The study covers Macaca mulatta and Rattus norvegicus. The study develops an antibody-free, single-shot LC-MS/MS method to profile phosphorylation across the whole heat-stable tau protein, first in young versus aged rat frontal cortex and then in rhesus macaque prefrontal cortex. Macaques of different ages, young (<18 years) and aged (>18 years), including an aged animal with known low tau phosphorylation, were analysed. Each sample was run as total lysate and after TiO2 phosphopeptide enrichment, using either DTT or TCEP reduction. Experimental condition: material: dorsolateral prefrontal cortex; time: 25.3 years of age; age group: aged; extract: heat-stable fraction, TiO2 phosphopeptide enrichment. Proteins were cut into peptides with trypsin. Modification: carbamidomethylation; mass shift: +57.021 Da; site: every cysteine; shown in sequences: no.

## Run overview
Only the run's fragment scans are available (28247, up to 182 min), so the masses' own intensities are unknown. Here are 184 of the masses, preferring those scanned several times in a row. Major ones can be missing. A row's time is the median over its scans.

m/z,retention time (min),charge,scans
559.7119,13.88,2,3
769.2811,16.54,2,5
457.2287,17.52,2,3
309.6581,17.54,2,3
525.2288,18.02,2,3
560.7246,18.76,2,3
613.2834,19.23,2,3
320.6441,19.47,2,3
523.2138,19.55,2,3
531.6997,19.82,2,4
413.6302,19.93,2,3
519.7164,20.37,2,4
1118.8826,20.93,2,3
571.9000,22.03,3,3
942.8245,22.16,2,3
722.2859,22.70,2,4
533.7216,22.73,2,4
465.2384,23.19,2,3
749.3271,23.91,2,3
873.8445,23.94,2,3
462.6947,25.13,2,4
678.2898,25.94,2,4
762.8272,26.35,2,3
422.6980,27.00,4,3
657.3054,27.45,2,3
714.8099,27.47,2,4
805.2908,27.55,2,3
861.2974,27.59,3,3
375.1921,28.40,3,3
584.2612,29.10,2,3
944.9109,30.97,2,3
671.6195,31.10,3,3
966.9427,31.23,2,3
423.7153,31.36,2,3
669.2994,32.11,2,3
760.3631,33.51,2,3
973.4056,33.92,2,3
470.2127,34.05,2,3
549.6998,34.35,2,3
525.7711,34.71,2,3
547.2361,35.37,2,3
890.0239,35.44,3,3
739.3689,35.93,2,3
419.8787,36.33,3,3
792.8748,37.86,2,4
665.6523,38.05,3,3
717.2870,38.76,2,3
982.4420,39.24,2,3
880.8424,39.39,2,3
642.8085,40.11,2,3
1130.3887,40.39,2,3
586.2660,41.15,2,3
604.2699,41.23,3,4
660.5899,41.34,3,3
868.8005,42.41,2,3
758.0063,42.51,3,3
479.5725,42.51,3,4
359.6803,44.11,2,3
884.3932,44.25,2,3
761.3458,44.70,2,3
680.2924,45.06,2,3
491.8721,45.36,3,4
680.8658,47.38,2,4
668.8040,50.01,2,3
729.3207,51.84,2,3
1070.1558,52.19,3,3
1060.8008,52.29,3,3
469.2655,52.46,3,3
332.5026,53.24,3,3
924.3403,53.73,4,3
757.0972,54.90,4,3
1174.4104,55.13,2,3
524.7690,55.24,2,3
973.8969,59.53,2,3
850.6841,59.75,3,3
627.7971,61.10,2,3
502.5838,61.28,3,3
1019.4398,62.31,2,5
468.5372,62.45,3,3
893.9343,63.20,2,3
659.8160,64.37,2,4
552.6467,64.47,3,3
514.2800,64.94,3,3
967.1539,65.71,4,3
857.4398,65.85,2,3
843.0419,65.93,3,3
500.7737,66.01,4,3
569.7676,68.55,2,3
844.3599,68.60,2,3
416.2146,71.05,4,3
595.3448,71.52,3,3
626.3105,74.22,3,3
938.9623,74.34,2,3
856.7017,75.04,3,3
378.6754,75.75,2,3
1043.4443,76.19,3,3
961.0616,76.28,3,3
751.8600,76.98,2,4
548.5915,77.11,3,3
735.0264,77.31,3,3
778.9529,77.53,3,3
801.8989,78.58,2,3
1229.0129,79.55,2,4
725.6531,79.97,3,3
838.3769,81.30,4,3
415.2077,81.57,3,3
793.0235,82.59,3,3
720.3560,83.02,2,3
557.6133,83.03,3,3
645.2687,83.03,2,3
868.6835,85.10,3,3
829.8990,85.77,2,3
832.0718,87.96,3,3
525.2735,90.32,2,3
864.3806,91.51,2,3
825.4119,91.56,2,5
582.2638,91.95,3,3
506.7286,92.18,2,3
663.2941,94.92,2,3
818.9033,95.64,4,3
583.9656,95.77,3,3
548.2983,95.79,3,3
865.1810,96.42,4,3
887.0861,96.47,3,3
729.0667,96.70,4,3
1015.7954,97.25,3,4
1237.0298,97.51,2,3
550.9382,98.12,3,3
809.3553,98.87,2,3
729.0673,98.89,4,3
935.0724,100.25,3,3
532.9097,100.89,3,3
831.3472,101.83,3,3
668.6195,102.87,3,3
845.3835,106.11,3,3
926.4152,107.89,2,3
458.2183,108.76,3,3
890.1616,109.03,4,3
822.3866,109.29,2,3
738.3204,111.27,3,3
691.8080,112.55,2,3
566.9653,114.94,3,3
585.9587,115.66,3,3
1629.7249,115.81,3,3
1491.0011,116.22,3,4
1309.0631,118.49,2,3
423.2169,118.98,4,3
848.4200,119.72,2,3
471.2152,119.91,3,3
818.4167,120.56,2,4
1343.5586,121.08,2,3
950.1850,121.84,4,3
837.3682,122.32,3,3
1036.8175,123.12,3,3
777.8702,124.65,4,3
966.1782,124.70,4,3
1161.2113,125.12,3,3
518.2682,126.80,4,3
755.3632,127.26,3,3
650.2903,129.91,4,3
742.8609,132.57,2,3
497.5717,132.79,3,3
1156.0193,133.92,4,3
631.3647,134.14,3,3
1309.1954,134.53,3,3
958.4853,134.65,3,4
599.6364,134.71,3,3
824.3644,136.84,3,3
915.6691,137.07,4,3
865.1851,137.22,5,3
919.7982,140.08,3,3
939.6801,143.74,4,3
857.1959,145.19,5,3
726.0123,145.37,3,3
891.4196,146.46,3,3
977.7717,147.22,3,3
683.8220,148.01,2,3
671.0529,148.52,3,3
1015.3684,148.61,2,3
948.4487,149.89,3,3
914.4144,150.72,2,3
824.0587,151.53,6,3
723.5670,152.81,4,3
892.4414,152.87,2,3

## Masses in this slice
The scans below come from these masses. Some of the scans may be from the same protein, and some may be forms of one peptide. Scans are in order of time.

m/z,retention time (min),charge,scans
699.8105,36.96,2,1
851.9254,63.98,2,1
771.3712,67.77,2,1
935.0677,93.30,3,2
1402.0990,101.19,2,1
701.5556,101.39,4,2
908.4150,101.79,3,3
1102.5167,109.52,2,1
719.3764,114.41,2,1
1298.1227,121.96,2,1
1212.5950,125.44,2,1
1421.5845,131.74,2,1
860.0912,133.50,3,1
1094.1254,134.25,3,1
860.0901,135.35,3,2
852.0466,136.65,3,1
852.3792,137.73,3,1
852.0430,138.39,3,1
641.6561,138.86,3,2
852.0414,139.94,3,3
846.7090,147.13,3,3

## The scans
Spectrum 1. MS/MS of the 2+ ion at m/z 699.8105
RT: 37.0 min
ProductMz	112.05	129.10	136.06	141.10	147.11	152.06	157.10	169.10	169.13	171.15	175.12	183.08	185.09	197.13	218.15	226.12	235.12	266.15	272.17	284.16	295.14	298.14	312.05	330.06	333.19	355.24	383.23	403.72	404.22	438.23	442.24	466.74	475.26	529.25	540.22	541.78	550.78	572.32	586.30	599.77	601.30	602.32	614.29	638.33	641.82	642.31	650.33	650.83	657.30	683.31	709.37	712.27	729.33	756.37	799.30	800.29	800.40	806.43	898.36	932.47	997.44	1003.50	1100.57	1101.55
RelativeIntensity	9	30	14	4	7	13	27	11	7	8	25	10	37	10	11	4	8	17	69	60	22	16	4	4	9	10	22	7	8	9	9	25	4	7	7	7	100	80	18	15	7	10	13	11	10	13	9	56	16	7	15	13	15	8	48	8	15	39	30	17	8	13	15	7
Best hit: (+42.01)-SAPAGS(+79.97)PHPAASAR
Match confidence: confident
Protein: SEC24 homolog B, COPII coat complex component (SEC24B, F7E6G0)
Peak labels: y1 at 175.12 | y3 at 333.19 | y4 at 404.22 | y5 at 475.26 | y6 at 572.32 | y7 at 709.37 | y8 at 806.43 | y8^2 at 403.72 | y12^2 at 599.77 | b3 at 298.14 | y9-98^2 at 438.23 | y10-98 at 932.47 | y10-98^2 at 466.74 | y11-98 at 1003.50 | y12-98 at 1100.57 | y12-98^2 at 550.78 | y13-98^2 at 586.30 | b2-18 at 183.08 | b8-98 at 729.33 | parent-98^2 at 650.83 | internal AP-28 at 141.10 | internal AP at 169.10 | internal PAG at 226.12 | internal PH at 235.12

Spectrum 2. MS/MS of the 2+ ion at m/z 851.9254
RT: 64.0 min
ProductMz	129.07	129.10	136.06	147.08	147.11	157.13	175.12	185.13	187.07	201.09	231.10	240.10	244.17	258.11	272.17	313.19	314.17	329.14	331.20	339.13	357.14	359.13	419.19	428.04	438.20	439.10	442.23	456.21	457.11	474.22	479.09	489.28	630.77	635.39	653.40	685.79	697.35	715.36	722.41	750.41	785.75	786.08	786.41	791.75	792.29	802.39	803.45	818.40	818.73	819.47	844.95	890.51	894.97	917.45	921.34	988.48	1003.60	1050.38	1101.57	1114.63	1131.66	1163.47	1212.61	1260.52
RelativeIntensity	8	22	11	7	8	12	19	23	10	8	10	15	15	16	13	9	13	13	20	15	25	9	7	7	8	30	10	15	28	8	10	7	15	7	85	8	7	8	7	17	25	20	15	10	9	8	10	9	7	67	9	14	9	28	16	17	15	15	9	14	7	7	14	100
Best hit: ADSTVQLAPS(+79.97)PPKSPK
Match confidence: confident
Protein: Protein piccolo (PCLO, F7HKA9)
Peak labels: y1 at 147.11 | y2 at 244.17 | y3 at 331.20 | y6 at 653.40 | y8 at 917.45 | y9 at 988.48 | y10 at 1101.57 | b2 at 187.07 | b5 at 474.22 | b7 at 715.36 | b8 at 786.41 | y1-18 at 129.10 | y3-18 at 313.19 | y3-17 at 314.17 | y6-18 at 635.39 | y7-98 at 722.41 | y7-18 at 802.39 | y8-98 at 819.47 | y9-98 at 890.51 | y10-98 at 1003.60 | y11-98 at 1131.66 | y11-17 at 1212.61 | b4-18 at 357.14 | b5-18 at 456.21 | b7-18 at 697.35
Probable second peptide in the scan: IAEQPLEEEEDEDR [z=2] - y1 at 175.12 | b2 at 185.13 | y3 at 419.19 | b4 at 442.23 | y6 at 792.29 | y7 at 921.34 | y8 at 1050.38 | y9 at 1163.47 | y10 at 1260.52

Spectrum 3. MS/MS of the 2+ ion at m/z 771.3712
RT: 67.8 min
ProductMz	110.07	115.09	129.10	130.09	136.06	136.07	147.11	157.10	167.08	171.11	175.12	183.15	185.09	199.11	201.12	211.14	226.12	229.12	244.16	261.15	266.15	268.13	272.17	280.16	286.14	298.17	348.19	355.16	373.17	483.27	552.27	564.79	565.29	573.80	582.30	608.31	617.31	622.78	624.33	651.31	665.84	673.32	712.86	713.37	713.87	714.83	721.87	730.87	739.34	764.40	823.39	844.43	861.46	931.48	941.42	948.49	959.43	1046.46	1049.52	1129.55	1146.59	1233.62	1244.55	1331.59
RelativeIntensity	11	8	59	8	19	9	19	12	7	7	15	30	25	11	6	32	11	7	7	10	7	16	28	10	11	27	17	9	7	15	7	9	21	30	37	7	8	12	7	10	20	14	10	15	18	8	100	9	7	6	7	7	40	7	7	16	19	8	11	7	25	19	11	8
Best hit: LPSPTSPLS(+79.97)PHSNK
Match confidence: confident
Protein: Protein piccolo (PCLO, F7HKA9)
Peak labels: y1 at 147.11 | y2 at 261.15 | y3 at 348.19 | y5 at 582.30 | y8 at 959.43 | y9 at 1046.46 | y11 at 1244.55 | y11^2 at 622.78 | y12 at 1331.59 | y13^2 at 714.83 | b2 at 211.14 | b3 at 298.17 | y1-18 at 129.10 | y1-17 at 130.09 | y6-98 at 651.31 | y7-98 at 764.40 | y8-98 at 861.46 | y8-18 at 941.42 | y9-98 at 948.49 | y11-98 at 1146.59 | y11-98^2 at 573.80 | y12-98 at 1233.62 | y12-98^2 at 617.31 | y13-98^2 at 665.84 | b3-18 at 280.16 | b6-18 at 565.29 | a2 at 183.15 | internal PS-28 at 157.10 | internal PS-18 at 167.08 | internal PT-28 at 171.11 | internal PS at 185.09 | internal PT at 199.11 | internal SPT-18 at 268.13 | internal SPT at 286.14 | internal SPTS at 373.17 | H immonium at 110.07

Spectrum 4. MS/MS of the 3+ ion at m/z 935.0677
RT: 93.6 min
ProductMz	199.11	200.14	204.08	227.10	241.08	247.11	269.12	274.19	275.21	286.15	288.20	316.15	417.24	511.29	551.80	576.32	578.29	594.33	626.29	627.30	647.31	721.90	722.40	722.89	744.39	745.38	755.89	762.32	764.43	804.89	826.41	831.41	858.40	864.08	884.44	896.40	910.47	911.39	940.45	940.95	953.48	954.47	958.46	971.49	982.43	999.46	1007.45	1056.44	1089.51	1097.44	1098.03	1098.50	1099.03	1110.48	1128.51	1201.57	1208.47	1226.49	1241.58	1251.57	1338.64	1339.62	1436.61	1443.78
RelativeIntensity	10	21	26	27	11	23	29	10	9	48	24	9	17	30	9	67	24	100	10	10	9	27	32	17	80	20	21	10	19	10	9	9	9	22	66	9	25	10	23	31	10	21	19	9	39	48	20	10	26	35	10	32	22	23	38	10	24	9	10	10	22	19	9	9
Best hit: ERPKT(+79.97)PPSNLS(+79.97)PIEDAS(+79.97)PTEELR
Match confidence: fairly confident
Protein: Protein piccolo (PCLO, F7HKA9)
Peak labels: y2 at 288.20 | y3 at 417.24 | y6 at 744.39 | y7 at 911.39 | y8 at 982.43 | y9 at 1097.44 | y10 at 1226.49 | y12 at 1436.61 | y18^2 at 1056.44 | b2 at 286.15 | b4 at 511.29 | y8-98 at 884.44 | y9-98 at 999.46 | y10-98 at 1128.51 | y10-18 at 1208.47 | y11-98 at 1241.58 | y12-98 at 1338.64 | y18-98^2 at 1007.45 | b2-17 at 269.12 | b5-98 at 594.33 | b10-98^2 at 551.80 | b14-98^2 at 804.89 | internal PT at 199.11

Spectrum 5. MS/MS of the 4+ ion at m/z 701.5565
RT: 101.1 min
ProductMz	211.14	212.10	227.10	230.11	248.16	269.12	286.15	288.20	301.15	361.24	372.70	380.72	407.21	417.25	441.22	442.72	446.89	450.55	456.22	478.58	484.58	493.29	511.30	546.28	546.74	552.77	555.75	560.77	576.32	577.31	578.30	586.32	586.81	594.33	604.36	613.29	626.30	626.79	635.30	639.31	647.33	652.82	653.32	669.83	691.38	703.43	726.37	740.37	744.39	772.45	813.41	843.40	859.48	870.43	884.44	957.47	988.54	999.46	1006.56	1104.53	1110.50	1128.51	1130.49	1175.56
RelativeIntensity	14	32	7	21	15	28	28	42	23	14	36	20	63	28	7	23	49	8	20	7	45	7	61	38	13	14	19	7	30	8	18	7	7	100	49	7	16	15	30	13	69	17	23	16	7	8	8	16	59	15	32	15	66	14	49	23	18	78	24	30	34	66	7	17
Same neutral mass as scan 4, in a different charge state, but 8 min later. Recurring here: that scan's b2, b4, y2, y3 and y6.
Best hit: ERPKT(+79.97)PPSNLS(+79.97)PIEDAS(+79.97)PTEELR
Match confidence: leaning
Next best: ERPKTPPS(+79.97)NLS(+79.97)PIEDAS(+79.97)PTEELR (doubtful); ERPKT(+79.97)PPS(+79.97)NLSPIEDAS(+79.97)PTEELR (doubtful)
Too few site-determining ions to place the modification firmly.
Protein: Protein piccolo (PCLO, F7HKA9)
Peak labels, taking the likeliest candidate: y2 at 288.20 | y3 at 417.25 | y4 at 546.28 | y5 at 647.33 | y6 at 744.39 | y6^2 at 372.70 | b2 at 286.15 | b4 at 511.30 | y7-98 at 813.41 | y7-98^2 at 407.21 | y8-98 at 884.44 | y8-98^2 at 442.72 | y9-98 at 999.46 | y10-98 at 1128.51 | y12-98^2 at 669.83 | b2-17 at 269.12 | b4-18 at 493.29 | b5-98 at 594.33 | b6-98 at 691.38 | b11-98^2 at 635.30 | b13-98^2 at 740.37 | internal PI at 211.14

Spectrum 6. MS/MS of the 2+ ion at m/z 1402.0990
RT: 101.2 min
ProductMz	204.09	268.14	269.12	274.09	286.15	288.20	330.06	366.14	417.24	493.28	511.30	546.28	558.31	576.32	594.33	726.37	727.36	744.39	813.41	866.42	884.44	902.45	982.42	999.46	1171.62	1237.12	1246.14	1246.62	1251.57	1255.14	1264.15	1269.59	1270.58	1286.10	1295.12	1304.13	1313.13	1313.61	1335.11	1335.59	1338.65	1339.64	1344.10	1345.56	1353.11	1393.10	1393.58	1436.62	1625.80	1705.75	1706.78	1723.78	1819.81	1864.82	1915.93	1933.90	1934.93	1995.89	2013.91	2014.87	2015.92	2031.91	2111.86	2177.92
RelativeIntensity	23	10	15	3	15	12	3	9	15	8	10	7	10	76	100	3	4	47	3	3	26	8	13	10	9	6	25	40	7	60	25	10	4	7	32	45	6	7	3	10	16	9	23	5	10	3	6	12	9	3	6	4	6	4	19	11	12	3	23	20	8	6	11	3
The same neutral mass as scan 4, in a different charge state, but 8 min later. Recurring here: that scan's b2, b4, y2, y3, y6, y8 and y12.
Best hit: ERPKT(+79.97)PPSNLS(+79.97)PIEDAS(+79.97)PTEELR
Match confidence: fairly confident
Protein: Protein piccolo (PCLO, F7HKA9)
Peak labels: y2 at 288.20 | y3 at 417.24 | y4 at 546.28 | y6 at 744.39 | y8 at 982.42 | y12 at 1436.62 | y18 at 2111.86 | b2 at 286.15 | b4 at 511.30 | y6-18 at 726.37 | y6-17 at 727.36 | y7-98 at 813.41 | y8-98 at 884.44 | y9-98 at 999.46 | y12-98 at 1338.65 | y16-98 at 1819.81 | y18-98 at 2013.91 | b2-18 at 268.14 | b2-17 at 269.12 | b4-18 at 493.28 | b5-98 at 594.33 | b11-98 at 1269.59 | b15-98 at 1723.78 | parent-98^2 at 1353.11 | parent-18^2 at 1393.10 | parent-17^2 at 1393.58

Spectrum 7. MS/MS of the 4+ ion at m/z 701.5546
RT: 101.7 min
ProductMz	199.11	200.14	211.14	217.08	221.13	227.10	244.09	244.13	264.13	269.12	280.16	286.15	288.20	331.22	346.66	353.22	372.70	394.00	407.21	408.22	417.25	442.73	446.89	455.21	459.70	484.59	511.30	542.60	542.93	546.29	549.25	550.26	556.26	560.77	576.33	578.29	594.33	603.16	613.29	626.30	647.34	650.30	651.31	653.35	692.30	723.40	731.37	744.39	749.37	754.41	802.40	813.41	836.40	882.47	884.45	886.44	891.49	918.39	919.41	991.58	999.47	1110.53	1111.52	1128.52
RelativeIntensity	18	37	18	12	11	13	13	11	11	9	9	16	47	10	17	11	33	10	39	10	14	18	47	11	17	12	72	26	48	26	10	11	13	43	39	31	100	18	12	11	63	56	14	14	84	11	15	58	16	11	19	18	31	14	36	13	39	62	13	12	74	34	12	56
Same neutral mass as scan 6, in a different charge state and at about the same time. Recurring here: scan 6's b2, b4, y2, y3, y4 and y6.
Best hit: ERPKT(+79.97)PPSNLS(+79.97)PIEDAS(+79.97)PTEELR
Match confidence: leaning
Next best: ERPKT(+79.97)PPS(+79.97)NLSPIEDAS(+79.97)PTEELR (doubtful); ERPKTPPS(+79.97)NLS(+79.97)PIEDAS(+79.97)PTEELR (doubtful)
Too few site-determining ions to place the modification firmly.
Protein: Protein piccolo (PCLO, F7HKA9)
Peak labels, taking the likeliest candidate: y2 at 288.20 | y3 at 417.25 | y4 at 546.29 | y5 at 647.34 | y6 at 744.39 | y6^2 at 372.70 | b2 at 286.15 | b4 at 511.30 | b5^2 at 346.66 | y7-98 at 813.41 | y7-98^2 at 407.21 | y8-98 at 884.45 | y8-98^2 at 442.73 | y9-98 at 999.47 | y10-98 at 1128.52 | b2-17 at 269.12 | b5-98 at 594.33 | internal PT at 199.11 | internal PI at 211.14 | internal PIED at 455.21

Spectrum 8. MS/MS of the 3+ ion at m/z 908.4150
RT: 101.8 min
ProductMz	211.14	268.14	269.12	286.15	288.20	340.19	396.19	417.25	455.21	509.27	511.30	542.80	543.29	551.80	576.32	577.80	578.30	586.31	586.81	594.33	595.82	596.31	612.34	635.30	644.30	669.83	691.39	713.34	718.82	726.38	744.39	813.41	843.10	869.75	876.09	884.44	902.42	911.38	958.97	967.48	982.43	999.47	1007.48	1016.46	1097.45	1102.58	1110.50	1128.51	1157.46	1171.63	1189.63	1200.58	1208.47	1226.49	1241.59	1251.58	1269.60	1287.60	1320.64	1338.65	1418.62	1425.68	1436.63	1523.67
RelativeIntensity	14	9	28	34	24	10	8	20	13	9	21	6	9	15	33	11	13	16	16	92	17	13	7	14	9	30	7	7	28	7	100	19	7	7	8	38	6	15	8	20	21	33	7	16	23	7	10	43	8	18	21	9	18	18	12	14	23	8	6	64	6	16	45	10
Compared with scan 4, the neutral mass is about 79.96 Da lighter. Recurring here: scan 4's y2, y3, y6, y7, y8, y9, y10 and y12. Moved by the same mass, divided by the ion's charge: that scan's y18^2 to 1016.46.
Best hit: ERPKT(+79.97)PPSNLSPIEDAS(+79.97)PTEELR
Match confidence: leaning
Next best: ERPKTPPS(+79.97)NLSPIEDAS(+79.97)PTEELR (doubtful)
Too few site-determining ions to place the modification firmly.
Protein: Protein piccolo (PCLO, F7HKA9)
Peak labels, taking the likeliest candidate: y2 at 288.20 | y3 at 417.25 | y6 at 744.39 | y7 at 911.38 | y8 at 982.43 | y9 at 1097.45 | y10 at 1226.49 | y12 at 1436.63 | y12^2 at 718.82 | y13 at 1523.67 | y18^2 at 1016.46 | b2 at 286.15 | b4 at 511.30 | b10 at 1200.58 | b11 at 1287.60 | b11^2 at 644.30 | y6-18 at 726.38 | y7-98 at 813.41 | y8-98 at 884.44 | y9-98 at 999.47 | y10-98 at 1128.51 | y10-18 at 1208.47 | y11-98 at 1241.59 | y12-98 at 1338.65 | y12-18 at 1418.62 | y12-98^2 at 669.83 | y13-98 at 1425.68 | y13-98^2 at 713.34 | y18-98^2 at 967.48 | b2-18 at 268.14 | b2-17 at 269.12 | b5-98 at 594.33 | b6-98 at 691.39 | b10-98^2 at 551.80 | b11-98 at 1189.63 | b11-18 at 1269.60 | b11-18^2 at 635.30 | internal PI at 211.14 | internal PIE at 340.19 | internal PPSN at 396.19 | internal PIED at 455.21 | internal PPSNL at 509.27 | internal PPSNLS at 596.31

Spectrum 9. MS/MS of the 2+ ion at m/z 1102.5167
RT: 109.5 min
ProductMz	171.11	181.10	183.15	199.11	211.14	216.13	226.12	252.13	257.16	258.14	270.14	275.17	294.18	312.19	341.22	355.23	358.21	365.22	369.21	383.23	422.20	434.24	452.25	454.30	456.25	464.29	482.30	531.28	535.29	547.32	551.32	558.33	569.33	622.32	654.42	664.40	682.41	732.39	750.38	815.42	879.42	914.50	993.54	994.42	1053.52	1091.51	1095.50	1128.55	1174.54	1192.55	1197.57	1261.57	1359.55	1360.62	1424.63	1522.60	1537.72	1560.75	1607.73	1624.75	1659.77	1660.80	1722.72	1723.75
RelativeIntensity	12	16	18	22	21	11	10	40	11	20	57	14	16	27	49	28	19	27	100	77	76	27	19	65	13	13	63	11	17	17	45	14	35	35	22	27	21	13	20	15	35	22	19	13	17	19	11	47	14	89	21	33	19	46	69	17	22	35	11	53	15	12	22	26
Best hit: LPTAVSLYS(+79.97)PTDEQSIM(+15.99)QK
Match confidence: confident
Protein: Protein piccolo (PCLO, F7HKA9)
Peak labels: y2 at 275.17 | y3 at 422.20 | y4 at 535.29 | y5 at 622.32 | y6 at 750.38 | y7 at 879.42 | y9 at 1095.50 | y10 at 1192.55 | y11 at 1359.55 | y12 at 1522.60 | y14 at 1722.72 | b2 at 211.14 | b3 at 312.19 | b4 at 383.23 | b5 at 482.30 | b6 at 569.33 | b7 at 682.41 | y2-18 at 257.16 | y2-17 at 258.14 | y3-64 at 358.21 | y5-64 at 558.33 | y7-64 at 815.42 | y10-64 at 1128.55 | y10-18 at 1174.54 | y11-98 at 1261.57 | y12-98 at 1424.63 | y13-98 at 1537.72 | y14-98 at 1624.75 | b3-18 at 294.18 | b4-18 at 365.22 | b5-18 at 464.29 | b6-18 at 551.32 | b7-18 at 664.40 | b9-98 at 914.50 | b10-18 at 1091.51 | a2 at 183.15 | a4 at 355.23 | a5 at 454.30 | a7 at 654.42 | parent-98^2 at 1053.52 | internal AV at 171.11 | internal PT-18 at 181.10 | internal PT at 199.11 | internal PTA-18 at 252.13 | internal PTA at 270.14 | internal PTAV at 369.21 | internal PTAVS at 456.25

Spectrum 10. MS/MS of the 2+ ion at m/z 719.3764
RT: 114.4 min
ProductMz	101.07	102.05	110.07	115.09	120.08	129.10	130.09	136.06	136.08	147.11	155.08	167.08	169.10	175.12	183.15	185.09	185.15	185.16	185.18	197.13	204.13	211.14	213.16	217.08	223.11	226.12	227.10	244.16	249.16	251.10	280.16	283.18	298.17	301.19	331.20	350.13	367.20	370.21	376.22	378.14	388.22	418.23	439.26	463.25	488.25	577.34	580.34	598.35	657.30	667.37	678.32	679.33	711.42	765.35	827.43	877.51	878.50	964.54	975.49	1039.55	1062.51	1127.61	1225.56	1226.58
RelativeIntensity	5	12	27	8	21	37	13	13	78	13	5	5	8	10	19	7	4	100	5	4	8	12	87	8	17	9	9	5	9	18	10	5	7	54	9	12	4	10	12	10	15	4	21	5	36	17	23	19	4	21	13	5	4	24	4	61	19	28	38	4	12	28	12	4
Best hit: VLYSPIS(+79.97)PLSPGK
Match confidence: leaning
Next best: VLYSPISPLS(+79.97)PGK (doubtful)
Too few site-determining ions to place the modification firmly.
Protein: Protein piccolo (PCLO, F7HKA9)
Peak labels, taking the likeliest candidate: y1 at 147.11 | y2 at 204.13 | y3 at 301.19 | y4 at 388.22 | y6 at 598.35 | y7 at 765.35 | y9 at 975.49 | y9^2 at 488.25 | y10 at 1062.51 | b2 at 213.16 | b3 at 376.22 | b4 at 463.25 | y1-18 at 129.10 | y1-17 at 130.09 | y3-18 at 283.18 | y4-18 at 370.21 | y6-18 at 580.34 | y7-98 at 667.37 | y9-98 at 877.51 | y9-98^2 at 439.26 | y10-98 at 964.54 | y11-98 at 1127.61 | a2 at 185.16 | internal PG at 155.08 | internal SP-18 at 167.08 | internal PI-28 at 183.15 | internal SP at 185.09 | internal PI at 211.14 | internal YS-28 at 223.11 | internal YS at 251.10 | internal SPI-18 at 280.16 | internal SPI at 298.17 | internal PIS(+79.97) at 378.14 | Y immonium at 136.08

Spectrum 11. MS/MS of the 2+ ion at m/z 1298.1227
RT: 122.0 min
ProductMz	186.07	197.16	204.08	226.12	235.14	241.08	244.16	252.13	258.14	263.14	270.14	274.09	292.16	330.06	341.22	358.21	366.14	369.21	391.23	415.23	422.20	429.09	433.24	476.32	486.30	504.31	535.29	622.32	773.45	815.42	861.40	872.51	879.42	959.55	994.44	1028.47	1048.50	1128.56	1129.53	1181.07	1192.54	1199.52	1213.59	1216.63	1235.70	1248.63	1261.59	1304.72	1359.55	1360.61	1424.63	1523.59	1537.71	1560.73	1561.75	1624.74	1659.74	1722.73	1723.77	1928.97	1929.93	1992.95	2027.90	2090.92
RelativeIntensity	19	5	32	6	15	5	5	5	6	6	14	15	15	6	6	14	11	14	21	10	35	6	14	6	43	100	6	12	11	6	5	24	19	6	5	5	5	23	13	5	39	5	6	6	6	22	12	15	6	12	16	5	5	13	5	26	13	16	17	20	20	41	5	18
Best hit: VYKLPTAVSLYS(+79.97)PTDEQSIM(+15.99)QK with an M+1 precursor
Match confidence: confident
Protein: Protein piccolo (PCLO, F7HKA9)
Peak labels: y3 at 422.20 | y4 at 535.29 | y5 at 622.32 | y7 at 879.42 | y8 at 994.44 | y10 at 1192.54 | y11 at 1359.55 | y14 at 1722.73 | y18 at 2090.92 | b2 at 263.14 | b3 at 391.23 | b4 at 504.31 | b7 at 773.45 | b8 at 872.51 | b9 at 959.55 | b11 at 1235.70 | y2-17 at 258.14 | y3-64 at 358.21 | y7-64 at 815.42 | y7-18 at 861.40 | y12-98 at 1424.63 | y13-98 at 1537.71 | y14-98 at 1624.74 | y18-98 at 1992.95 | b4-18 at 486.30 | b12-98 at 1304.72 | a2 at 235.14 | a4 at 476.32 | parent-98^2 at 1248.63 | internal PTA-18 at 252.13 | internal PTA at 270.14 | internal YK at 292.16 | internal PTAV at 369.21

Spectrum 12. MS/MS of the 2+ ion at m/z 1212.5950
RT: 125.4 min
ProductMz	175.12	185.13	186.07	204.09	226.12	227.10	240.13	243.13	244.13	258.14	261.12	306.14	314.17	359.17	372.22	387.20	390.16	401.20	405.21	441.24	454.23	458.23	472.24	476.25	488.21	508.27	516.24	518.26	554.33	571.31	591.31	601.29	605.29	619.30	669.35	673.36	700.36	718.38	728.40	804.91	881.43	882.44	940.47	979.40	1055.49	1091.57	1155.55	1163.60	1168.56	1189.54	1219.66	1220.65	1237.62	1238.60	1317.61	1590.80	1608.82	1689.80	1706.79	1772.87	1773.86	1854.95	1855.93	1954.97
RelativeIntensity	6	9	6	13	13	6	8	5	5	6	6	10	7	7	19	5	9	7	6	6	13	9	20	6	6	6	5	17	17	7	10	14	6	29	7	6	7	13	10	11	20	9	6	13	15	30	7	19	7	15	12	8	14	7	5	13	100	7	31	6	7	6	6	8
Best hit: ALESAFVPYEKPLPDDIS(+79.97)PQK
Match confidence: confident
Protein: Protein piccolo (PCLO, F7HKA9)
Peak labels: y3 at 372.22 | y8 at 979.40 | y10 at 1189.54 | y14 at 1706.79 | b2 at 185.13 | b3 at 314.17 | b4 at 401.20 | b5 at 472.24 | b6 at 619.30 | b7 at 718.38 | b16 at 1772.87 | y2-17 at 258.14 | y4-98 at 441.24 | y5-98 at 554.33 | y6-98 at 669.35 | y8-98 at 881.43 | y10-98 at 1091.57 | y11-98 at 1219.66 | y14-98 at 1608.82 | y14-98^2 at 804.91 | y16-98 at 1854.95 | y20-17^2 at 1168.56 | b5-18 at 454.23 | b6-18 at 601.29 | b7-18 at 700.36 | b18-98 at 1954.97 | a6 at 591.31 | parent-98^2 at 1163.60 | internal PQ at 226.12 | internal LE at 243.13 | internal PY at 261.12 | internal SAF at 306.14 | internal PYE at 390.16 | internal SAFV at 405.21 | internal PYEK at 518.26 | b16+i at 1773.86

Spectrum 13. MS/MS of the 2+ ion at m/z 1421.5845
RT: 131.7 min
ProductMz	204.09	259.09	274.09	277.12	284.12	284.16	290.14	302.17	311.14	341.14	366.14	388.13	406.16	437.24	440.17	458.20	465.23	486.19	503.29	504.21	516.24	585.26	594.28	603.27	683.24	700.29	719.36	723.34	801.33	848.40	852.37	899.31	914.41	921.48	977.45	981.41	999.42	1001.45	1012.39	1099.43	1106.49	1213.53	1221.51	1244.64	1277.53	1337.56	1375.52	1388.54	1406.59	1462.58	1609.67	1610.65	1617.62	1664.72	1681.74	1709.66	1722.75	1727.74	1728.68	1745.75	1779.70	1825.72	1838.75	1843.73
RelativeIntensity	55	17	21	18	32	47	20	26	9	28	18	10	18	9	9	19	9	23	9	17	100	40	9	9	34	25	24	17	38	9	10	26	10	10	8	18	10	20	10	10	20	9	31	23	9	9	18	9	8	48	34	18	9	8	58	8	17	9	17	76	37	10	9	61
Best hit: TSLYFEEEPELEM(+15.99)ESLTDS(+79.97)PEDR
Match confidence: confident
Protein: Protein piccolo (PCLO, F7HKA9)
Peak labels: y2 at 290.14 | y4 at 516.24 | y5 at 683.24 | y7 at 899.31 | y8 at 1012.39 | y9 at 1099.43 | y13 at 1617.62 | y15 at 1843.73 | b3 at 302.17 | b4 at 465.23 | b8 at 999.42 | y5-98 at 585.26 | y6-98 at 700.29 | y7-98 at 801.33 | y8-98 at 914.41 | y9-98 at 1001.45 | y11-98 at 1277.53 | y15-98 at 1745.75 | y15-18 at 1825.72 | b3-18 at 284.16 | b5-18 at 594.28 | b6-18 at 723.34 | b7-18 at 852.37 | b8-18 at 981.41 | a4 at 437.24 | internal EE at 259.09 | internal FE at 277.12 | internal YF at 311.14 | internal EEE at 388.13 | internal FEE at 406.16

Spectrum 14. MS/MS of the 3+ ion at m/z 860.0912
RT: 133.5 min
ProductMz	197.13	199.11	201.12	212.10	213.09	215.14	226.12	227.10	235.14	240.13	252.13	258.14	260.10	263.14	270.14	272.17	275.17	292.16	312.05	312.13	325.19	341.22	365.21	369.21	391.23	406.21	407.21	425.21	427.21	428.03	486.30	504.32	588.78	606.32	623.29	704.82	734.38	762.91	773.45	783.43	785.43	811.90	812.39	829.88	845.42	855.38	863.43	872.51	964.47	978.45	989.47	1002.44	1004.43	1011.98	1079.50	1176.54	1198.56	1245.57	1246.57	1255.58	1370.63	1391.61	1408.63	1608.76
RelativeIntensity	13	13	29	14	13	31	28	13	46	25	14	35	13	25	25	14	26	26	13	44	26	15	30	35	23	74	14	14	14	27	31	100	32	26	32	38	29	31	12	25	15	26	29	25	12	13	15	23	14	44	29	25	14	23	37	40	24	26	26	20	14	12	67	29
Best hit: VYKLPTAVSLYS(+79.97)PTDEQSIMQK
Match confidence: confident
Protein: Protein piccolo (PCLO, F7HKA9)
Peak labels: y2 at 275.17 | y3 at 406.21 | y5 at 606.32 | y6 at 734.38 | y7 at 863.43 | y8 at 978.45 | y9 at 1079.50 | y10 at 1176.54 | y10^2 at 588.78 | b2 at 263.14 | b3 at 391.23 | b4 at 504.32 | b7 at 773.45 | b8 at 872.51 | y2-17 at 258.14 | y7-18 at 845.42 | y11-98 at 1245.57 | y11-98^2 at 623.29 | y12-98 at 1408.63 | y12-98^2 at 704.82 | y14-98 at 1608.76 | b4-18 at 486.30 | a2 at 235.14 | internal PT at 199.11 | internal SL at 201.12 | internal PTA-18 at 252.13 | internal MQ at 260.10 | internal PTA at 270.14 | internal YK at 292.16 | internal PTAV at 369.21 | y11-98+i at 1246.57

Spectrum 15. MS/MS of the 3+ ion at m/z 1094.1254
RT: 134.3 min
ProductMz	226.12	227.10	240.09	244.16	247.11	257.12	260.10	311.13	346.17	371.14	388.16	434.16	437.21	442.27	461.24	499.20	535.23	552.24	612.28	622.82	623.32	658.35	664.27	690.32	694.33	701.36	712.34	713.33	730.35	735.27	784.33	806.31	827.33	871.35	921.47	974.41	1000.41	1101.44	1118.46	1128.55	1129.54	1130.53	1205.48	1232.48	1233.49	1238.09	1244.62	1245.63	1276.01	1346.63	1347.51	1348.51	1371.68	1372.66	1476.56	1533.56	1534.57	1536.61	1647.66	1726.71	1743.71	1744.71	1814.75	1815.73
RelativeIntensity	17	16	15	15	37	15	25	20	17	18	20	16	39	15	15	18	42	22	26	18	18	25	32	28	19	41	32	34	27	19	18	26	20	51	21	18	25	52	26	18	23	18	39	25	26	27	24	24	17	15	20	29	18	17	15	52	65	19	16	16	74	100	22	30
Best hit: QQMQLTPGSS(+79.97)PTQAPIGEDMTESTMDFDR with an M+2 precursor
Match confidence: leaning
Next best: QQMQLTPGS(+79.97)SPTQAPIGEDMTESTMDFDR with an M+2 precursor (doubtful)
Too few site-determining ions to place the modification firmly.
Protein: Protein piccolo (PCLO, F7HKA9)
Peak labels, taking the likeliest candidate: y3 at 437.21 | y4 at 552.24 | y6 at 784.33 | y7 at 871.35 | y8 at 1000.41 | y9 at 1101.44 | y10 at 1232.48 | y11 at 1347.51 | y12 at 1476.56 | y13 at 1533.56 | y15 at 1743.71 | y16 at 1814.75 | b2 at 257.12 | b3 at 388.16 | b6 at 730.35 | y15-17 at 1726.71 | b2-17 at 240.09 | b3-17 at 371.14 | b4-17 at 499.20 | b5-17 at 612.28 | b6-18 at 712.34 | b6-17 at 713.33 | y10+i at 1233.49 | y11+i at 1348.51 | y13+i at 1534.57 | y15+i at 1744.71

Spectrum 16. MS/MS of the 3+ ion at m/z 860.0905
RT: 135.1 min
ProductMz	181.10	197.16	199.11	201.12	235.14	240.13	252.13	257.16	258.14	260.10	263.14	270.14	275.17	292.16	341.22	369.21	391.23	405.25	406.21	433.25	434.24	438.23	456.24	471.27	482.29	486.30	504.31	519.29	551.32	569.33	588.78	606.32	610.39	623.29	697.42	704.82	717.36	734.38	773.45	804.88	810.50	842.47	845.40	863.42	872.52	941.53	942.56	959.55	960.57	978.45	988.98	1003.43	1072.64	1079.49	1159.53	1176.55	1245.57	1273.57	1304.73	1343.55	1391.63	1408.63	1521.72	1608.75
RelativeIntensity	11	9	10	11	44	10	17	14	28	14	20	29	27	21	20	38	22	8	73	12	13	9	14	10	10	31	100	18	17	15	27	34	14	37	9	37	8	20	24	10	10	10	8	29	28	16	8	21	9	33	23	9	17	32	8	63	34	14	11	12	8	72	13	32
The same precursor as scan 14, but 2 min later. The peaks in common include scan 14's y3, y5, y6, y7, y8, y9, y10 and y10^2.
Best hit: VYKLPTAVSLYS(+79.97)PTDEQSIMQK
Match confidence: confident
Protein: Protein piccolo (PCLO, F7HKA9)
Peak labels: y2 at 275.17 | y3 at 406.21 | y4 at 519.29 | y5 at 606.32 | y6 at 734.38 | y7 at 863.42 | y8 at 978.45 | y9 at 1079.49 | y10 at 1176.55 | y10^2 at 588.78 | y11 at 1343.55 | b2 at 263.14 | b3 at 391.23 | b4 at 504.31 | b7 at 773.45 | b8 at 872.52 | b9 at 959.55 | b10 at 1072.64 | y2-18 at 257.16 | y2-17 at 258.14 | y6-17 at 717.36 | y10-17 at 1159.53 | y11-98 at 1245.57 | y11-98^2 at 623.29 | y12-98 at 1408.63 | y12-98^2 at 704.82 | y13-98 at 1521.72 | y14-98 at 1608.75 | y14-98^2 at 804.88 | y18-98^2 at 988.98 | b4-18 at 486.30 | b9-18 at 941.53 | b9-18^2 at 471.27 | a2 at 235.14 | internal PT-18 at 181.10 | internal PT at 199.11 | internal SL at 201.12 | internal PTA-18 at 252.13 | internal MQ at 260.10 | internal PTA at 270.14 | internal YK at 292.16 | internal PTAV at 369.21 | internal YKL at 405.25 | internal PTAVS at 456.24 | internal PTAVSL at 569.33

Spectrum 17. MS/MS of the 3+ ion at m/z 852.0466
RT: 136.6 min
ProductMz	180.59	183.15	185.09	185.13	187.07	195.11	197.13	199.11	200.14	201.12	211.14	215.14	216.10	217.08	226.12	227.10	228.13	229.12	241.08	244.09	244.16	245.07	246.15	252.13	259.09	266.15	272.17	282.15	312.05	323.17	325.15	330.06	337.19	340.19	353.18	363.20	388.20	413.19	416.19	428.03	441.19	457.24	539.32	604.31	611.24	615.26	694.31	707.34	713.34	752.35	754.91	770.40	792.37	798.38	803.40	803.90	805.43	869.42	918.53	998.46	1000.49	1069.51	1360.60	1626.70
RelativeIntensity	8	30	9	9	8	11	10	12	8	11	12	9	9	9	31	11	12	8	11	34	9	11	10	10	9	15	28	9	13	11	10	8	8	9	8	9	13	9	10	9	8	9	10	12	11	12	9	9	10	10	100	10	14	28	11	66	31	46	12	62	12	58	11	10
Best hit: GIGGMKPS(+79.97)M(+15.99)SDTNLAEAGHFFYK
Match confidence: tentative
Next best: GIGGMKPSM(+15.99)S(+79.97)DTNLAEAGHFFYK (doubtful); GIGGMKPSM(+15.99)SDT(+79.97)NLAEAGHFFYK (doubtful)
Too few site-determining ions to place the modification firmly.
Protein: Protein piccolo (PCLO, F7HKA9)
Peak labels, taking the likeliest candidate: y3 at 457.24 | y4 at 604.31 | y6 at 798.38 | y7 at 869.42 | y8 at 998.46 | y9 at 1069.51 | b3 at 228.13 | b5 at 416.19 | b14-98^2 at 694.31 | a3 at 200.14 | a5 at 388.20 | internal AGHF at 413.19

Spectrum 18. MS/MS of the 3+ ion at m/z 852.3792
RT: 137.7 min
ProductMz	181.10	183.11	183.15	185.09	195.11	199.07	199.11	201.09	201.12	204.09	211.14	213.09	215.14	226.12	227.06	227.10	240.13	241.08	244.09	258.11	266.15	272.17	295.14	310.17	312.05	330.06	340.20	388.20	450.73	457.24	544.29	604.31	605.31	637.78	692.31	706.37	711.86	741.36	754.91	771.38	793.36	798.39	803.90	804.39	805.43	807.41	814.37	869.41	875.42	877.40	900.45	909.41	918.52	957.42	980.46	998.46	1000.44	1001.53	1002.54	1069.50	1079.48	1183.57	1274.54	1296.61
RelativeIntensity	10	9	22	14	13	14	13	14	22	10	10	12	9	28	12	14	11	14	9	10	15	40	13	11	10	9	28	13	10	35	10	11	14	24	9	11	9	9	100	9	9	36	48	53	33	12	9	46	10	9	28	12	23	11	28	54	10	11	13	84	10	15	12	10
Best hit: GIGGMKPS(+79.97)M(+15.99)SDTNLAEAGHFFYK with an M+1 precursor
Match confidence: tentative
Next best: GIGGMKPSM(+15.99)S(+79.97)DTNLAEAGHFFYK with an M+1 precursor (doubtful); GIGGM(+15.99)KPSMS(+79.97)DTNLAEAGHFFYK with an M+1 precursor (doubtful); GIGGMKPSM(+15.99)SDT(+79.97)NLAEAGHFFYK with an M+1 precursor (doubtful)
Too few site-determining ions to place the modification firmly.
Protein: Protein piccolo (PCLO, F7HKA9)
Peak labels, taking the likeliest candidate: y2 at 310.17 | y3 at 457.24 | y4 at 604.31 | y5 at 741.36 | y6 at 798.39 | y7 at 869.41 | y8 at 998.46 | y9 at 1069.50 | y11 at 1296.61 | b6 at 544.29 | y8-18 at 980.46 | b13-98 at 1274.54 | b13-98^2 at 637.78 | b20-98^2 at 1000.44 | internal EAG at 258.11 | y4+i at 605.31

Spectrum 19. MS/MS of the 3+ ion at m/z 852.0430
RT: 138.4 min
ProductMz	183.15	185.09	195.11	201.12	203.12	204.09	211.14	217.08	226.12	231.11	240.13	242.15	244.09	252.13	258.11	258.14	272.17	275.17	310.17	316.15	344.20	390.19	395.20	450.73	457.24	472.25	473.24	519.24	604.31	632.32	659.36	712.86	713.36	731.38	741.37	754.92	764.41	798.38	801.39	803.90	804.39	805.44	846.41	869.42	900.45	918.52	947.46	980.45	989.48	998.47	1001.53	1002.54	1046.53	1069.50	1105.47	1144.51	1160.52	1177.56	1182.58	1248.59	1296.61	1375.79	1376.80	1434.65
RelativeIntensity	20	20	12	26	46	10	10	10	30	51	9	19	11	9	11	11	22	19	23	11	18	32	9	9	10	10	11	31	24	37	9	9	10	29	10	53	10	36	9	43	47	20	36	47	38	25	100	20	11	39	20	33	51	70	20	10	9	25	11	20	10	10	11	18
Best hit: GIGGMKPS(+79.97)M(+15.99)SDTNLAEAGHFFYK
Match confidence: doubtful
Next best: GIGGM(+15.99)KPS(+79.97)MSDTNLAEAGHFFYK (doubtful); GIGGMKPSM(+15.99)S(+79.97)DTNLAEAGHFFYK (doubtful); GIGGMKPSM(+15.99)SDT(+79.97)NLAEAGHFFYK (doubtful)
Too few site-determining ions to place the modification firmly.
Protein: Protein piccolo (PCLO, F7HKA9)
Peak labels, taking the likeliest candidate: y2 at 310.17 | y3 at 457.24 | y4 at 604.31 | y5 at 741.37 | y6 at 798.38 | y7 at 869.42 | y8 at 998.47 | y9 at 1069.50 | y10 at 1182.58 | y11 at 1296.61 | y8-18 at 980.45 | internal EAG at 258.11

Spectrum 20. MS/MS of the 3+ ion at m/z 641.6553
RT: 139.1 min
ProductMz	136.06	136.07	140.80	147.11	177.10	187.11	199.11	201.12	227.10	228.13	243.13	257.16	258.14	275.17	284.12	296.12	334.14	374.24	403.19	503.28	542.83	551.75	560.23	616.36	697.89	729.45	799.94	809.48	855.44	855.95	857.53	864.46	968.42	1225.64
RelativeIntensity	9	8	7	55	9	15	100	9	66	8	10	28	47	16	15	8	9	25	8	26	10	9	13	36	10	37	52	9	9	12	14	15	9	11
Best hit: PEGFEIS(+79.97)PEKIIEVQK
Match confidence: confident
Protein: Protein piccolo (PCLO, F7HKA9)
Peak labels: y1 at 147.11 | y2 at 275.17 | y3 at 374.24 | y4 at 503.28 | y5 at 616.36 | y6 at 729.45 | y7 at 857.53 | b2 at 227.10 | b3 at 284.12 | b5 at 560.23 | y2-18 at 257.16 | y2-17 at 258.14 | y12-98^2 at 697.89 | y14-98^2 at 799.94 | y15-98^2 at 864.46 | b9-98 at 968.42 | a2 at 199.11 | internal VQ at 228.13 | internal EI at 243.13 | internal EGF at 334.14

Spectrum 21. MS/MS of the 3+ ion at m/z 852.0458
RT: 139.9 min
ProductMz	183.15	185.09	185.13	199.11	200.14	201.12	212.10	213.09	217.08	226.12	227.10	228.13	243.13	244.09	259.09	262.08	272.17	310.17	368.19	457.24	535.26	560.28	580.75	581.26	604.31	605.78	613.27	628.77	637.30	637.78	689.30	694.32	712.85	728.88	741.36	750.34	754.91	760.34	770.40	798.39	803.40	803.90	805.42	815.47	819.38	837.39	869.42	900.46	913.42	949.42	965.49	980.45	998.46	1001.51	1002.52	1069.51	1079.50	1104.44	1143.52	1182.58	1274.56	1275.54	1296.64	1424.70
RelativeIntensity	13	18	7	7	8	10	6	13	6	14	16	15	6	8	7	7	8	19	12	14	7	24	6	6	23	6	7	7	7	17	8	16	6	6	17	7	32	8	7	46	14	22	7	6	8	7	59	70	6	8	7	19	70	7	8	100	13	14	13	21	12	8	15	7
Best hit: GIGGM(+15.99)KPS(+79.97)MSDTNLAEAGHFFYK
Match confidence: tentative
Next best: GIGGM(+15.99)KPSMS(+79.97)DTNLAEAGHFFYK (tentative); GIGGMKPS(+79.97)M(+15.99)SDTNLAEAGHFFYK (doubtful); GIGGM(+15.99)KPSMSDT(+79.97)NLAEAGHFFYK (doubtful)
Too few site-determining ions to place the modification firmly.
Protein: Protein piccolo (PCLO, F7HKA9)
Peak labels, taking the likeliest candidate: y2 at 310.17 | y3 at 457.24 | y4 at 604.31 | y5 at 741.36 | y6 at 798.39 | y7 at 869.42 | y8 at 998.46 | y9 at 1069.51 | y9^2 at 535.26 | y10 at 1182.58 | y11 at 1296.64 | b3 at 228.13 | b6 at 560.28 | y8-18 at 980.45 | y21-98^2 at 1143.52 | b5-64 at 368.19 | b12-98^2 at 580.75 | b13-98^2 at 637.78 | b14-98^2 at 694.32 | a3 at 200.14 | parent-98^3 at 819.38 | internal LA at 185.13 | internal DT at 217.08 | internal GGM(+15.99) at 262.08 | b12-98^2+i at 581.26

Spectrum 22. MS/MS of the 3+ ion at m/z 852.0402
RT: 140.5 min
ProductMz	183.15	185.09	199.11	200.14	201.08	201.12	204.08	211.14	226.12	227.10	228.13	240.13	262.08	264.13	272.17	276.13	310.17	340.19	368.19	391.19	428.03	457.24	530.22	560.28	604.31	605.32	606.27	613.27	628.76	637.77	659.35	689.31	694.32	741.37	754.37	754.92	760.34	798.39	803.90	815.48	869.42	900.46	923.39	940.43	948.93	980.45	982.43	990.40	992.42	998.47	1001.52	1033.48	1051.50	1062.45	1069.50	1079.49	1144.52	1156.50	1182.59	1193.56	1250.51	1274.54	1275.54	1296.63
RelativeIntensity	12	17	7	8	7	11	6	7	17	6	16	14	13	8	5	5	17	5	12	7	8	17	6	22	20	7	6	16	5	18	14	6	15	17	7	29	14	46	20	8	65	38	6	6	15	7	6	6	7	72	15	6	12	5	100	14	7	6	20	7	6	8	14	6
Best hit: GIGGM(+15.99)KPSMS(+79.97)DTNLAEAGHFFYK
Match confidence: tentative
Next best: GIGGM(+15.99)KPS(+79.97)MSDTNLAEAGHFFYK (tentative)
Too few site-determining ions to place the modification firmly.
Protein: Protein piccolo (PCLO, F7HKA9)
Peak labels, taking the likeliest candidate: y2 at 310.17 | y3 at 457.24 | y4 at 604.31 | y5 at 741.37 | y6 at 798.39 | y7 at 869.42 | y8 at 998.47 | y9 at 1069.50 | y10 at 1182.59 | y11 at 1296.63 | b3 at 228.13 | b6 at 560.28 | y6-17^2 at 391.19 | y8-18 at 980.45 | y9-18 at 1051.50 | y17-98^2 at 948.93 | b5-64 at 368.19 | b11-98^2 at 530.22 | b13-98 at 1274.54 | b13-98^2 at 637.77 | b14-98^2 at 694.32 | a3 at 200.14 | internal PS at 185.09 | internal AE at 201.08 | internal GGM(+15.99) at 262.08 | internal M(+15.99)K at 276.13

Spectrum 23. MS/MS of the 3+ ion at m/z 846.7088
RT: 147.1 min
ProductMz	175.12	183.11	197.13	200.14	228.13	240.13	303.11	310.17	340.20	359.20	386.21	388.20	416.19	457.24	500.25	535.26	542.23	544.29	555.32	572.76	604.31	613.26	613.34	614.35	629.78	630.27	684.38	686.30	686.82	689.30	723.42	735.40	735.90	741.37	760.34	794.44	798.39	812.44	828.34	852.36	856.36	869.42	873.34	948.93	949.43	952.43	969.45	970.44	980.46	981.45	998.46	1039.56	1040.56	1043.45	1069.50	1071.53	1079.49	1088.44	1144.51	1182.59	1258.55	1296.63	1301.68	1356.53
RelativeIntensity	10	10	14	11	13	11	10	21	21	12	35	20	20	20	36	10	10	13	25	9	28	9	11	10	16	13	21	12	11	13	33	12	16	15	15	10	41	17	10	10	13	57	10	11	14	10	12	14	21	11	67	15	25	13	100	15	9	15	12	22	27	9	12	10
Best hit: GIGGMKPS(+79.97)MSDTNLAEAGHFFYK
Match confidence: tentative
Next best: GIGGMKPSMS(+79.97)DTNLAEAGHFFYK (tentative)
Too few site-determining ions to place the modification firmly.
Protein: Protein piccolo (PCLO, F7HKA9)
Peak labels, taking the likeliest candidate: y2 at 310.17 | y3 at 457.24 | y4 at 604.31 | y5 at 741.37 | y6 at 798.39 | y7 at 869.42 | y8 at 998.46 | y9 at 1069.50 | y9^2 at 535.26 | y10 at 1182.59 | y11 at 1296.63 | b3 at 228.13 | b5 at 416.19 | b6 at 544.29 | b13 at 1356.53 | y8-18 at 980.46 | y8-17 at 981.45 | y17-98^2 at 948.93 | b11-98 at 1043.45 | b12-98 at 1144.51 | b12-98^2 at 572.76 | b13-98 at 1258.55 | b13-98^2 at 629.78 | a3 at 200.14 | a5 at 388.20 | y17-98^2+i at 949.43

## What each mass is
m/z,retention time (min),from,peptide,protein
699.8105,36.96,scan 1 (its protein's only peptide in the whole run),(+42.01)-SAPAGS(+79.97)PHPAASAR,SEC24B (rests on one peptide)
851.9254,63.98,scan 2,ADSTVQLAPS(+79.97)PPKSPK,PCLO
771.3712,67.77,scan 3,LPSPTSPLS(+79.97)PHSNK,PCLO
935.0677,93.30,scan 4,ERPKT(+79.97)PPSNLS(+79.97)PIEDAS(+79.97)PTEELR,PCLO
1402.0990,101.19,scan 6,ERPKT(+79.97)PPSNLS(+79.97)PIEDAS(+79.97)PTEELR,PCLO
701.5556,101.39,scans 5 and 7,ERPKT(+79.97)PPSNLS(+79.97)PIEDAS(+79.97)PTEELR (site uncertain),PCLO
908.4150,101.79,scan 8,ERPKT(+79.97)PPSNLSPIEDAS(+79.97)PTEELR (site uncertain),PCLO
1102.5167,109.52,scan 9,LPTAVSLYS(+79.97)PTDEQSIM(+15.99)QK,PCLO
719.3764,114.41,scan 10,VLYSPIS(+79.97)PLSPGK (site uncertain),PCLO
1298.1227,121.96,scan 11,VYKLPTAVSLYS(+79.97)PTDEQSIM(+15.99)QK with an M+1 precursor,PCLO
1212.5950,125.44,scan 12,ALESAFVPYEKPLPDDIS(+79.97)PQK,PCLO
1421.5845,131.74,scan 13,TSLYFEEEPELEM(+15.99)ESLTDS(+79.97)PEDR,PCLO
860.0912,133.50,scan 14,VYKLPTAVSLYS(+79.97)PTDEQSIMQK,PCLO
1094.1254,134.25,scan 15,QQMQLTPGSS(+79.97)PTQAPIGEDMTESTMDFDR with an M+2 precursor (site uncertain),PCLO
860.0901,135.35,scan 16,VYKLPTAVSLYS(+79.97)PTDEQSIMQK,PCLO
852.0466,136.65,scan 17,GIGGMKPS(+79.97)M(+15.99)SDTNLAEAGHFFYK (site uncertain),PCLO
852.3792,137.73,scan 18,GIGGMKPS(+79.97)M(+15.99)SDTNLAEAGHFFYK with an M+1 precursor (site uncertain),PCLO
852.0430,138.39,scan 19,GIGGMKPS(+79.97)M(+15.99)SDTNLAEAGHFFYK (site uncertain),PCLO
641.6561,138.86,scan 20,PEGFEIS(+79.97)PEKIIEVQK,PCLO
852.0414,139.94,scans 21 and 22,GIGGM(+15.99)KPSMS(+79.97)DTNLAEAGHFFYK (site uncertain),PCLO
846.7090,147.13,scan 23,GIGGMKPS(+79.97)MSDTNLAEAGHFFYK (site uncertain),PCLO

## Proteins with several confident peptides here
- Scans 2, 3, 4, 5, 6, 7, 8, 9, 10, 11, 12, 13, 14, 15, 16, 17, 18, 19, 20, 21, 22 and 23: 11 peptides of Protein piccolo (PCLO, F7HKA9). These scans cover residues 1667-1689, 1799-1821, 1845-1882, 2050-2078, 2531-2544, 2964-2986 and 3584-3633 of its 5181 residues.